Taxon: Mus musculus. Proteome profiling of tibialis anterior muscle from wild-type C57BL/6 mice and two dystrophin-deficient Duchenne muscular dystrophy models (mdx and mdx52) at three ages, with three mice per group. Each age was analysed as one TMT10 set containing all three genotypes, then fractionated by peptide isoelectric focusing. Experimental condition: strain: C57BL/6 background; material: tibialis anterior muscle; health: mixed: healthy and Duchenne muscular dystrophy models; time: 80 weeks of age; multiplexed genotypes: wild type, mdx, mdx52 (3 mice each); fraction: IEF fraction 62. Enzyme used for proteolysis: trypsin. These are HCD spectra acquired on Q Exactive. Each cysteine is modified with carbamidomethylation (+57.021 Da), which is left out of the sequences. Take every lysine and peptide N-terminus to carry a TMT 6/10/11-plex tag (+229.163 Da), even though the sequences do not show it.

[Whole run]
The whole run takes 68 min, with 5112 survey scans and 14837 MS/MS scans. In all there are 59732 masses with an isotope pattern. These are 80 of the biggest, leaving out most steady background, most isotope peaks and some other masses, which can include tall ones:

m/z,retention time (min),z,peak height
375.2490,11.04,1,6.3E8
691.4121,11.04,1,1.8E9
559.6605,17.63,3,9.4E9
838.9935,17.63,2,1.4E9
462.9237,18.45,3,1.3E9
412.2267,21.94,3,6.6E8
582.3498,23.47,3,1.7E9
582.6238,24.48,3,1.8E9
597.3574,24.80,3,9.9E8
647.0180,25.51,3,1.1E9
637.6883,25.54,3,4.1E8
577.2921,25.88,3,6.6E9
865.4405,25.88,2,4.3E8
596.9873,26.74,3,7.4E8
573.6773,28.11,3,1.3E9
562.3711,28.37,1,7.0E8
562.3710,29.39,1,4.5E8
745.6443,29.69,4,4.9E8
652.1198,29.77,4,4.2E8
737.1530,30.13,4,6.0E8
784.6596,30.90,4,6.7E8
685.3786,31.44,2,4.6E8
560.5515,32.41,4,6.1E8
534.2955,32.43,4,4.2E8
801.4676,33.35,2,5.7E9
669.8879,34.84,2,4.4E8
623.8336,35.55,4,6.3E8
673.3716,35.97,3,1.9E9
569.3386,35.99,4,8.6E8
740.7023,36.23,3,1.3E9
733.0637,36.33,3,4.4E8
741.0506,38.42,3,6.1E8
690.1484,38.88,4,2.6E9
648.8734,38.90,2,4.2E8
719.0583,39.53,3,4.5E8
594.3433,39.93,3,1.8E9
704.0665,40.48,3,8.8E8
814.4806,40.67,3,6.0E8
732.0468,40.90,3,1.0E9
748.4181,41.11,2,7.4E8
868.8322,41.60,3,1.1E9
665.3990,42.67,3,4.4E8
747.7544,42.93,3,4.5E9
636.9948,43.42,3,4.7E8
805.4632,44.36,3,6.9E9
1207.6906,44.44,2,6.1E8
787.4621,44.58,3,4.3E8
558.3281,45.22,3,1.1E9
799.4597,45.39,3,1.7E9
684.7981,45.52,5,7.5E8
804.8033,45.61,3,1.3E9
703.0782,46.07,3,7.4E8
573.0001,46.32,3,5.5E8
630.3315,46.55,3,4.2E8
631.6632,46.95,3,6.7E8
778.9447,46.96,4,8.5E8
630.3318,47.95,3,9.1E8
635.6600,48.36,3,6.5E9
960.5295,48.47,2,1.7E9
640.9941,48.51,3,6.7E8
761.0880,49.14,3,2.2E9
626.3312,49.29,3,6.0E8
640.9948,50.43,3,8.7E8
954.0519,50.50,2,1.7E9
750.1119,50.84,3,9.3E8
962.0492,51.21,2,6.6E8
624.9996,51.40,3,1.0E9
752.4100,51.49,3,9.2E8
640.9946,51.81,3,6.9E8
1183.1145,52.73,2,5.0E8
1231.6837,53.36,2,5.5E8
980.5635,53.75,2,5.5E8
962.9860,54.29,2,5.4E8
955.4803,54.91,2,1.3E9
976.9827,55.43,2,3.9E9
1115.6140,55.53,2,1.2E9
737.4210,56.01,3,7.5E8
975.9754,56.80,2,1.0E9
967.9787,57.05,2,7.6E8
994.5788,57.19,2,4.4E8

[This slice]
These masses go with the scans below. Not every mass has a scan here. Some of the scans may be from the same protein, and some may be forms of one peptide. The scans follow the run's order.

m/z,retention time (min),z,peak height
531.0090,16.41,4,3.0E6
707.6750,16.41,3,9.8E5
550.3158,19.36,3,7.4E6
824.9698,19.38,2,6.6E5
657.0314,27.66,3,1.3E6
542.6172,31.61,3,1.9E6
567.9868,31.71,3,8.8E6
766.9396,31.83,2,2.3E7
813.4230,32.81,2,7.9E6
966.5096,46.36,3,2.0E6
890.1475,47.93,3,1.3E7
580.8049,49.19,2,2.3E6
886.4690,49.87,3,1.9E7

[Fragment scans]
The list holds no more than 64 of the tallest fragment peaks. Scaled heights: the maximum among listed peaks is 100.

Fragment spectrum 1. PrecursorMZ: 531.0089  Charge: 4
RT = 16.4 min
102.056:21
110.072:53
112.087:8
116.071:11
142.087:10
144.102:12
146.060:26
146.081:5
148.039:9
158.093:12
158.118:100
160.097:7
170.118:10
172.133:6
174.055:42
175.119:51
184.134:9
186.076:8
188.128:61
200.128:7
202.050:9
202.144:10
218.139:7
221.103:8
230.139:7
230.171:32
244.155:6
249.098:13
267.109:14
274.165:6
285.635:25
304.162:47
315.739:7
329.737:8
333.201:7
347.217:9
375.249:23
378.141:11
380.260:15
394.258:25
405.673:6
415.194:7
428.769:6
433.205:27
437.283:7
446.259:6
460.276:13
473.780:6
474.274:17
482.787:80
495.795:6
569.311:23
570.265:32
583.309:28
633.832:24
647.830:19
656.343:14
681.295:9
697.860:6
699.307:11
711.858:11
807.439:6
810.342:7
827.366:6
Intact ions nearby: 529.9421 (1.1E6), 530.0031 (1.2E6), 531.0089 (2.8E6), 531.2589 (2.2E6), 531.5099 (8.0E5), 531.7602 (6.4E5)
Fragment assignments: 102.056 = immonium E, 110.072 = immonium H, 112.087 = immonium R-17, 158.093 = y1-17, 175.119 = y1, 230.171 = tag ion, 285.635 = y4(2+), 304.162 = y2, 329.737 = b2(2+), 394.258 = b3(2+), 405.673 = y6-17(2+), 415.194 = y3-18, 433.205 = y3, 474.274 = b4(2+), 570.265 = y4, 583.309 = b5(2+), 647.830 = b6(2+), 681.295 = y5-18, 699.307 = y5, 711.858 = b7(2+), 810.342 = y6-17, 827.366 = y6
Possible peptides:
#1 AKECW[+31.9898]EQEHEER, probable, 90%
From: Troponin I, slow skeletal muscle (Tnni1, Q9WUZ5)

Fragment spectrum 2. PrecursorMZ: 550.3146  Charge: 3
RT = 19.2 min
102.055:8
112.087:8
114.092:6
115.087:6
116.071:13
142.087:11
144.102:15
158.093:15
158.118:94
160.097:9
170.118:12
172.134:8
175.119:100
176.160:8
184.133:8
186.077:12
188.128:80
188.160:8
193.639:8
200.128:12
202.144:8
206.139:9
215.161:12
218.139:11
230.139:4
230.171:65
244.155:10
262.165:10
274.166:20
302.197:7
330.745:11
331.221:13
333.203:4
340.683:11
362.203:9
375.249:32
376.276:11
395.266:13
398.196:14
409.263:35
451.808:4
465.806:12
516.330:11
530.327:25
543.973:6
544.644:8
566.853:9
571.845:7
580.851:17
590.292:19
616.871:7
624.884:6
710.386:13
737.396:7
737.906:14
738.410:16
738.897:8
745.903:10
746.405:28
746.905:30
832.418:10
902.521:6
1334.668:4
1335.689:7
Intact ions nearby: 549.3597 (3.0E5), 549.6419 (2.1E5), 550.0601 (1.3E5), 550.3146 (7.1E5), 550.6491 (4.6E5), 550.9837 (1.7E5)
Fragment assignments: 102.055 = immonium E, 112.087 = immonium R-17, 158.093 = y1-17, 175.119 = y1, 230.171 = tag ion, 331.221 = b1, 409.263 = b3(2+), 465.806 = b4(2+), 530.327 = b5(2+), 544.644 = prec-17(3+), 571.845 = b6-18(2+), 580.851 = b6(2+), 590.292 = y5, 737.906 = b9(2+), 738.410 = b9(2+) M+1, 832.418 = y7
Possible peptides:
#1 TKELETAQDR, secure, 99%
From: Nucleoprotein TPR (Tpr, F6ZDS4)

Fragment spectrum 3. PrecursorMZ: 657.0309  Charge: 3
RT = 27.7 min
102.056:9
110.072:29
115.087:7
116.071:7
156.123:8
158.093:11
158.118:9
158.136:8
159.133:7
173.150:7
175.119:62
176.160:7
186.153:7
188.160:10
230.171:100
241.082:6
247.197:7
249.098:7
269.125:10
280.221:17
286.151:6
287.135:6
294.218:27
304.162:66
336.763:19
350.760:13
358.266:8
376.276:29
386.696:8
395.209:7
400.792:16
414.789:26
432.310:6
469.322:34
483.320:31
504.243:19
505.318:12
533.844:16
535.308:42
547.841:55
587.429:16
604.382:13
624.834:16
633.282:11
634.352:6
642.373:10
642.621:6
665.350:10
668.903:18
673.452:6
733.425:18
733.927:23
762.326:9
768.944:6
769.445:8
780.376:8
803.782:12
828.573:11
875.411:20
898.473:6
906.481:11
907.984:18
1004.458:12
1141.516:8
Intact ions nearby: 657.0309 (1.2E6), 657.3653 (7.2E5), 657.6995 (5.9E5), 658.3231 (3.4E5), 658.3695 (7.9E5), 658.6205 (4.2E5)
Fragment assignments: 102.056 = immonium E, 110.072 = immonium H, 158.093 = y1-17, 175.119 = y1, 230.171 = tag ion, 286.151 = y2-18, 287.135 = y2-17, 294.218 = b1(2+), 304.162 = y2, 350.760 = b2(2+), 414.789 = b3(2+), 483.320 = b4(2+), 504.243 = y4, 547.841 = b5(2+), 587.429 = b1, 604.382 = b6(2+), 633.282 = y5, 668.903 = b7(2+), 733.425 = b8(2+), 733.927 = b8(2+) M+1, 762.326 = y6, 768.944 = b9(2+), 769.445 = b9(2+) M+1, 828.573 = b3, 875.411 = y7, 1004.458 = y8, 1141.516 = y9
Possible peptides:
#1 KIQHELEEAEER, uncertain, 50%
#2 KLQHELEEAEER, uncertain, 50%
From: Myosin-4 (Myh4, Q5SX39) (or a close relative)

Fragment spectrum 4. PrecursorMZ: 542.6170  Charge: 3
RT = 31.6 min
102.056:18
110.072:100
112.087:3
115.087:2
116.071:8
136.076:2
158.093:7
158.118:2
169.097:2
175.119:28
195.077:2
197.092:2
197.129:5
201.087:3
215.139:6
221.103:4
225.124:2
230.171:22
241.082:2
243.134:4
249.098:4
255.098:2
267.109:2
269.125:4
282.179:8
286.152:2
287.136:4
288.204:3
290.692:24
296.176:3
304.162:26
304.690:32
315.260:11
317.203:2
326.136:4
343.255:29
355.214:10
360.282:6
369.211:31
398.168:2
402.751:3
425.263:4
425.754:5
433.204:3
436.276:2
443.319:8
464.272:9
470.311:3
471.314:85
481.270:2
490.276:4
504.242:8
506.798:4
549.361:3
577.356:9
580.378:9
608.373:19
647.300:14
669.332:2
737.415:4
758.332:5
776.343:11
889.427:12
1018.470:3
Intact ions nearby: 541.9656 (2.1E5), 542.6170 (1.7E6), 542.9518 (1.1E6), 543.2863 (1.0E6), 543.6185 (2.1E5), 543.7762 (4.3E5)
Fragment assignments: 102.056 = immonium E, 110.072 = immonium H, 112.087 = immonium R-17, 158.093 = y1-17, 175.119 = y1, 201.087 = internal AE, 215.139 = internal EL-28, 225.124 = internal EL-18, 230.171 = tag ion, 243.134 = internal EL, 249.098 = internal HE-18, 267.109 = internal HE, 286.152 = y2-18, 287.136 = y2-17, 296.176 = b3-17(2+), 304.162 = y2, 304.690 = b3(2+), 315.260 = a1, 343.255 = b1, 369.211 = b4(2+), 425.754 = b5(2+), 433.204 = y3, 443.319 = a2, 471.314 = b2, 481.270 = b6-18(2+), 490.276 = b6(2+), 504.242 = y4, 580.378 = a3, 608.373 = b3, 647.300 = y5, 737.415 = b4, 758.332 = y6-18, 776.343 = y6, 889.427 = y7, 1018.470 = y8
Possible peptides:
#1 IQHELEE[+14.0157]AEER, uncertain, 45%
#2 LQHELEE[+14.0157]AEER, uncertain, 45%
From: Myosin-4 (Myh4, Q5SX39) (or a close relative)

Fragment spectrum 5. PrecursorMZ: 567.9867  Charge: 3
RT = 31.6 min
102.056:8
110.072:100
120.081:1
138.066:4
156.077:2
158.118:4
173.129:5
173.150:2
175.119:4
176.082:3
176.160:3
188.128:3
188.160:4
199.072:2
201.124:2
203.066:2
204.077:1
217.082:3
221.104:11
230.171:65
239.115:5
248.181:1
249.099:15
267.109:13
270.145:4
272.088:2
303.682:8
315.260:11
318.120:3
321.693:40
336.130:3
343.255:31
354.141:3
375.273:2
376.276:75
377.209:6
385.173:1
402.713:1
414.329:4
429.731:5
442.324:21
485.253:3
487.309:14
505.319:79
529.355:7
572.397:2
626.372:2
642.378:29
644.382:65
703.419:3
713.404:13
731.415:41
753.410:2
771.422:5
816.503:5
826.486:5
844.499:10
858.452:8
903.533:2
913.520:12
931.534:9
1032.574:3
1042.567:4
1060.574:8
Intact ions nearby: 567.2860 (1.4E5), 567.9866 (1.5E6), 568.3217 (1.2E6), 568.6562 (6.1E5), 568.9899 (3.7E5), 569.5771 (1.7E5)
Fragment assignments: 102.056 = immonium E, 110.072 = immonium H, 173.129 = internal SL-28, 199.072 = internal SE-18, 201.124 = internal SL, 203.066 = internal SD, 217.082 = internal SE, 230.171 = tag ion, 239.115 = internal EH-28, 249.099 = internal EH-18, 267.109 = internal EH, 315.260 = a1, 321.693 = y3(2+), 336.130 = internal SEH-18, 343.255 = b1, 354.141 = internal SEH, 376.276 = y1, 377.209 = y4-18(2+), 414.329 = a2, 429.731 = y5(2+), 442.324 = b2, 487.309 = y2-18, 505.319 = y2, 529.355 = b3, 626.372 = b4-18, 642.378 = y3, 644.382 = b4, 703.419 = a5, 713.404 = b5-18, 731.415 = b5, 753.410 = y4-18, 771.422 = y4, 816.503 = a6, 826.486 = b6-18, 844.499 = b6, 858.452 = y5, 903.533 = a7, 913.520 = b7-18, 931.534 = b7, 1032.574 = a8, 1042.567 = b8-18, 1060.574 = b8
Possible peptides:
#1 LVSDSLSEHEK, secure, 99%
From: Zinc finger RNA-binding protein (Zfr, O88532)

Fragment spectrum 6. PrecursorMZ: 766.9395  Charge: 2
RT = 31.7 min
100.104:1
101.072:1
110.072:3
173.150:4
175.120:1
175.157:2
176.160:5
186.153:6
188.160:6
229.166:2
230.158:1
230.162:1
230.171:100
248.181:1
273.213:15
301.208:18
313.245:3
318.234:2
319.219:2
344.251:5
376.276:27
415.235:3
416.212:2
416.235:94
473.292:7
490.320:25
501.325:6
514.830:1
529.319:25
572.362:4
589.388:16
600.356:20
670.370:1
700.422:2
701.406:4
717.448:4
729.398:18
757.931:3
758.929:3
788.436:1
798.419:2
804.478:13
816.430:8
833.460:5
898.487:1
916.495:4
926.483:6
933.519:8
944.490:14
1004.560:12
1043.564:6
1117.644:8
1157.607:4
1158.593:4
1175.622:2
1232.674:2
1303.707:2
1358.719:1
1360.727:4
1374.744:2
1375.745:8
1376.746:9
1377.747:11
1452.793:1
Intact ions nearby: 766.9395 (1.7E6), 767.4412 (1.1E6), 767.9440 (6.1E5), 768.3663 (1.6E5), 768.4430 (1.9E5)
Fragment assignments: 101.072 = immonium Q, 230.171 = tag ion, 273.213 = a1, 301.208 = b1, 376.276 = y1, 416.235 = b2, 473.292 = y2-17, 490.320 = y2, 501.325 = a3, 529.319 = b3, 572.362 = y3-17, 589.388 = y3, 600.356 = b4, 700.422 = y4-17, 701.406 = a5, 717.448 = y4, 729.398 = b5, 757.931 = prec-18(2+), 788.436 = a6, 798.419 = b6-18, 804.478 = y5, 816.430 = b6, 916.495 = y6-17, 926.483 = b7-18, 933.519 = y6, 944.490 = b7, 1004.560 = y7, 1043.564 = b8, 1117.644 = y8, 1157.607 = b9, 1232.674 = y9
Possible peptides:
#1 ADIAESQVNK, secure, 99%
From: Myosin-4 (Myh4, Q5SX39) (or a close relative)

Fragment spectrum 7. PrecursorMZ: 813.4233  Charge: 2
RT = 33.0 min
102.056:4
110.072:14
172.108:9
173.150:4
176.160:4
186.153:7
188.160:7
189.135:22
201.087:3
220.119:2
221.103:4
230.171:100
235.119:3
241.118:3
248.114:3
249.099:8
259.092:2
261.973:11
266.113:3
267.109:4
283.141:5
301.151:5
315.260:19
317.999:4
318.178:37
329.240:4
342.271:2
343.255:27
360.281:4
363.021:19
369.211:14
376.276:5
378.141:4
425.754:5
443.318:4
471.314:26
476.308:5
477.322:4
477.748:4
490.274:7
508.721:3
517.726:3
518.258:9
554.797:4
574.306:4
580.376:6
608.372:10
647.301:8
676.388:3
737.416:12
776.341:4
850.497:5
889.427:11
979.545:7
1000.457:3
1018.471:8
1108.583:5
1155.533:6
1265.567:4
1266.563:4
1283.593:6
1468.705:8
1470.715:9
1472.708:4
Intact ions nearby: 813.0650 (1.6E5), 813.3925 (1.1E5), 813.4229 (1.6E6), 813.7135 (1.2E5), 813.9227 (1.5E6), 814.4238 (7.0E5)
Fragment assignments: 102.056 = immonium E, 110.072 = immonium H, 172.108 = y1-17, 189.135 = y1, 201.087 = internal EA, 230.171 = tag ion, 249.099 = internal HE-18, 259.092 = internal EE, 267.109 = internal HE, 301.151 = y2-17, 315.260 = a1, 318.178 = y2, 343.255 = b1, 425.754 = b5(2+), 443.318 = a2, 471.314 = b2, 490.274 = b6(2+), 518.258 = y4, 554.797 = b7(2+), 580.376 = a3, 608.372 = b3, 647.301 = y5, 737.416 = b4, 776.341 = y6, 850.497 = b5, 889.427 = y7, 979.545 = b6, 1000.457 = y8-18, 1018.471 = y8, 1108.583 = b7, 1155.533 = y9, 1265.567 = y10-18, 1266.563 = y10-17, 1283.593 = y10
Possible peptides:
#1 IQHELEEAEER[+14.0157], uncertain, 45%
#2 LQHELEEAEER[+14.0157], uncertain, 45%
#3 anything else, outside chance, 10%
From: Myosin-4 (Myh4, Q5SX39) (or a close relative)

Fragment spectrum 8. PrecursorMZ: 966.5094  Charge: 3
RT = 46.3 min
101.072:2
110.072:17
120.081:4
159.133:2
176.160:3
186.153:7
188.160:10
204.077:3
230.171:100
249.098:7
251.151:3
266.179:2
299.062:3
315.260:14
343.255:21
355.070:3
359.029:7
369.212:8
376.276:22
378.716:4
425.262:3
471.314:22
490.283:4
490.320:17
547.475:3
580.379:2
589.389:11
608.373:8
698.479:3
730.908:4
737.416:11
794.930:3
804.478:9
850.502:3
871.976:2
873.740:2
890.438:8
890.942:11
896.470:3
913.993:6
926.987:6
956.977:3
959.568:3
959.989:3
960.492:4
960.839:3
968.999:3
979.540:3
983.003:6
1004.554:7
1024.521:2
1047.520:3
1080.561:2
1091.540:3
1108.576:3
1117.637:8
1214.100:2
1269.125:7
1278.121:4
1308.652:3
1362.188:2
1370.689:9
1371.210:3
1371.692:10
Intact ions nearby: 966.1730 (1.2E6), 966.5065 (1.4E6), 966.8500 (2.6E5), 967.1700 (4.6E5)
Fragment assignments: 101.072 = immonium Q, 110.072 = immonium H, 230.171 = tag ion, 315.260 = a1, 343.255 = b1, 369.212 = b4(2+), 376.276 = y1, 471.314 = b2, 490.320 = y2, 580.379 = a3, 589.389 = y3, 608.373 = b3, 737.416 = b4, 794.930 = y12(2+), 804.478 = y5, 850.502 = b5, 890.438 = b13(2+), 890.942 = b13(2+) M+1, 960.492 = prec-17(3+), 979.540 = b6, 1004.554 = y7, 1080.561 = y17(2+), 1108.576 = b7, 1117.637 = y8, 1269.125 = y20-17(2+), 1308.652 = b9
Possible peptides:
#1 IQHELEEAEERADIAESQVNK via the M+1 peak, probable, 90%
From: Myosin-4 (Myh4, Q5SX39) (or a close relative)

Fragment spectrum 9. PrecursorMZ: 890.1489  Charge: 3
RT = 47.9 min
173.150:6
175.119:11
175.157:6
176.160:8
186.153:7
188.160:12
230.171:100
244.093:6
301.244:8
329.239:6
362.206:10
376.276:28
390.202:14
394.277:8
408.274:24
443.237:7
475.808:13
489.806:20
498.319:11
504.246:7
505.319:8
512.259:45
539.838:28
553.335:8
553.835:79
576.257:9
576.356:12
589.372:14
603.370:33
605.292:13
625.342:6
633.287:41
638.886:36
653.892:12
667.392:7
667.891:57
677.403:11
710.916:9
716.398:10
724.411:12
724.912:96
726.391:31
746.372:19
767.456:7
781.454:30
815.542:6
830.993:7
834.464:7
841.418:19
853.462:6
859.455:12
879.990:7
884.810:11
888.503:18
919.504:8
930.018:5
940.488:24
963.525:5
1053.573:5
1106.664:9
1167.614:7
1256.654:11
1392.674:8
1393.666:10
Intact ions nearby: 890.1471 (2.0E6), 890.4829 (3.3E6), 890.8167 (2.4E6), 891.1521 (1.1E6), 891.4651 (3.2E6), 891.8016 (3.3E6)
Fragment assignments: no assignments
Possible peptides: no reliable match

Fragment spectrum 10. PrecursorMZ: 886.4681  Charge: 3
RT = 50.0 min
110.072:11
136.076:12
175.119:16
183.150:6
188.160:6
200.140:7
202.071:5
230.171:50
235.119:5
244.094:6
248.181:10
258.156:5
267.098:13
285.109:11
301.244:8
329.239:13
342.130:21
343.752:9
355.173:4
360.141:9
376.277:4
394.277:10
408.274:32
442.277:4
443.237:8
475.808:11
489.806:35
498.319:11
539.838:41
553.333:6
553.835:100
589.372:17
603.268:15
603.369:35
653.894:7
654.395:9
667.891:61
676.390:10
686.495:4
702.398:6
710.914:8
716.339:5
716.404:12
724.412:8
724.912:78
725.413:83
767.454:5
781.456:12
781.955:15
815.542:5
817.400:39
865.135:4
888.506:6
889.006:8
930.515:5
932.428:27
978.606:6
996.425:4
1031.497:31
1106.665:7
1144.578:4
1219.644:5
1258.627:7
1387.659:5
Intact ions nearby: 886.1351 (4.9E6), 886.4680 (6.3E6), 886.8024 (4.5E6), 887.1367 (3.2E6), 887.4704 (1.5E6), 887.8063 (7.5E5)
Fragment assignments: 136.076 = immonium Y, 175.119 = y1, 230.171 = tag ion, 244.094 = internal EN, 258.156 = y2-64, 301.244 = a1, 329.239 = b1, 343.752 = b2(2+), 408.274 = b3(2+), 443.237 = y4-64, 489.806 = b4(2+), 553.835 = b5(2+), 603.268 = y5-64, 603.369 = b6(2+), 667.891 = b7(2+), 686.495 = b2, 716.404 = b8-17(2+), 724.912 = b8(2+), 725.413 = b8(2+) M+1, 781.456 = b9(2+), 781.955 = b9(2+) M+1, 815.542 = b3, 817.400 = y7-64, 888.506 = b11(2+), 889.006 = b11(2+) M+1, 930.515 = b12-17(2+), 932.428 = y8-64, 978.606 = b4, 996.425 = y8, 1031.497 = y9-64, 1106.665 = b5, 1144.578 = y10-64, 1258.627 = y11-64, 1387.659 = y12-64
Possible peptides:
#1 VKEYQVENIVDTLCANM[+15.9949]R via the M+1 peak, secure, 99%
From: Cullin-associated NEDD8-dissociated protein 2 (Cand2, Q6ZQ73)

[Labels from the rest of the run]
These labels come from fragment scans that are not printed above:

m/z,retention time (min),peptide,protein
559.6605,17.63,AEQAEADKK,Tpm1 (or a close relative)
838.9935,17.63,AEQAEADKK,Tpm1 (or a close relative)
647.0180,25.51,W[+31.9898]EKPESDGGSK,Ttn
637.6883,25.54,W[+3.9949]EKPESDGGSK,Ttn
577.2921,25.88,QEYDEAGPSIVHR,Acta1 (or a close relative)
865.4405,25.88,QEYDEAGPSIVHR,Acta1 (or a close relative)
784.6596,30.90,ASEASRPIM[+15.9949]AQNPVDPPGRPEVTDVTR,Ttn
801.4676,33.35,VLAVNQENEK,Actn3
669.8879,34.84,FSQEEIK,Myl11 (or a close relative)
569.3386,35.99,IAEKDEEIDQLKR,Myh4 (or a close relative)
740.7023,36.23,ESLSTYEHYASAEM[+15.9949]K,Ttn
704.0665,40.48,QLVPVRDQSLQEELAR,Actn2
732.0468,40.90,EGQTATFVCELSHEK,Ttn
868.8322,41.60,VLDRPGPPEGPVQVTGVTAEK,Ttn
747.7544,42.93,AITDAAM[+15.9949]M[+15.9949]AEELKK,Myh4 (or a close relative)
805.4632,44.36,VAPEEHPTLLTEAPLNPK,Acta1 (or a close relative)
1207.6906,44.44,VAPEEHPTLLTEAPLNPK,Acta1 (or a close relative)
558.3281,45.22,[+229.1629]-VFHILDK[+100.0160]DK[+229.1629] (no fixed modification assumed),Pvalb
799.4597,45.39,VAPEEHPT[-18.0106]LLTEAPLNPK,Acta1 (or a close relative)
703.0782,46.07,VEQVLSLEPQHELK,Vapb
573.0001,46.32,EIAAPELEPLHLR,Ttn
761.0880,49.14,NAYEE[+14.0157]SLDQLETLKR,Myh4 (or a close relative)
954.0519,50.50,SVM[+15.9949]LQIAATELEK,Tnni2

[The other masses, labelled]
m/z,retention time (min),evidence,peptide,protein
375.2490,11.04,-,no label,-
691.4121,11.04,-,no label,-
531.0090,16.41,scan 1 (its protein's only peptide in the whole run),AKECW[+31.9898]EQEHEER,Tnni1 (rests on one peptide)
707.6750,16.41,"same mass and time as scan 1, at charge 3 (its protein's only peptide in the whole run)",AKECW[+31.9898]EQEHEER,Tnni1 (rests on one peptide)
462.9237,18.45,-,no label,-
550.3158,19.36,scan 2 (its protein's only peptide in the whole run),TKELETAQDR,Tpr (rests on one peptide)
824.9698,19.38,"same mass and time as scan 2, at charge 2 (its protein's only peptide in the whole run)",TKELETAQDR,Tpr (rests on one peptide)
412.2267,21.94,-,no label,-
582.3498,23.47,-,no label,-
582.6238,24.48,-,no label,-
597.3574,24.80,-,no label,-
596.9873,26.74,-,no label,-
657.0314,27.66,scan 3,KIQHELEEAEER (I or L uncertain),Myh4 (or a close relative)
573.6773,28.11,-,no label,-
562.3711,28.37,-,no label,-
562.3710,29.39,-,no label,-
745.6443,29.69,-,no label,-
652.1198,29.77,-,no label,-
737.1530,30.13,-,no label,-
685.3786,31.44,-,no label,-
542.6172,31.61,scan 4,IQHELEE[+14.0157]AEER (I or L uncertain),Myh4 (or a close relative)
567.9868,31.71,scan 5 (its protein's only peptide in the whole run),LVSDSLSEHEK,Zfr (rests on one peptide)
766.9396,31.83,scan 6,ADIAESQVNK,Myh4 (or a close relative)
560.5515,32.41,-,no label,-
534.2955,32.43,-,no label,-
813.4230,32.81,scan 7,IQHELEEAEER[+14.0157] (I or L uncertain),Myh4 (or a close relative)
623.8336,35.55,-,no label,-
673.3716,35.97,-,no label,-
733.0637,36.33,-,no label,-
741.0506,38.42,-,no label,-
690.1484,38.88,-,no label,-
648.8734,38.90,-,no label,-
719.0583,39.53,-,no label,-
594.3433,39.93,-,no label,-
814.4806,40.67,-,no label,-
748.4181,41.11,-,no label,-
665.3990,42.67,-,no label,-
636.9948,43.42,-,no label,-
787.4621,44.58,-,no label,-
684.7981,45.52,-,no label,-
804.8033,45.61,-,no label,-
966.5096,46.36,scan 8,IQHELEEAEERADIAESQVNK via the M+1 peak,Myh4 (or a close relative)
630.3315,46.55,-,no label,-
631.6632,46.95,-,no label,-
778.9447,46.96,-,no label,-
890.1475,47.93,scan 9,no label,-
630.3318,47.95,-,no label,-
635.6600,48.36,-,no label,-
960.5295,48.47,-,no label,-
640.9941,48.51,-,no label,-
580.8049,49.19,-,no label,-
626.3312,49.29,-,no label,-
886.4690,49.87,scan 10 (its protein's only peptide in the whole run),VKEYQVENIVDTLCANM[+15.9949]R via the M+1 peak,Cand2 (rests on one peptide)
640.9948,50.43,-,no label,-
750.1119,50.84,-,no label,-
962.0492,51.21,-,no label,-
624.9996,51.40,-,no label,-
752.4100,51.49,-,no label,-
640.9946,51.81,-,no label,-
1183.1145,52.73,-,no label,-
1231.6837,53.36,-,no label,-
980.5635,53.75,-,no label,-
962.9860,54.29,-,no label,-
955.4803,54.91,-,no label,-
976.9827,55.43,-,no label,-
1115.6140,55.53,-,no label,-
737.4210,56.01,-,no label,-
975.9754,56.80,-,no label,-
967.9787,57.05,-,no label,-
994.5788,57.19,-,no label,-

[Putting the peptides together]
- Scans 3, 4, 6, 7 and 8: 4 peptides of Myosin-4 (Myh4, Q5SX39). These scans cover residues 1902-1923 of its 1939 residues. Each could also come from a close relative.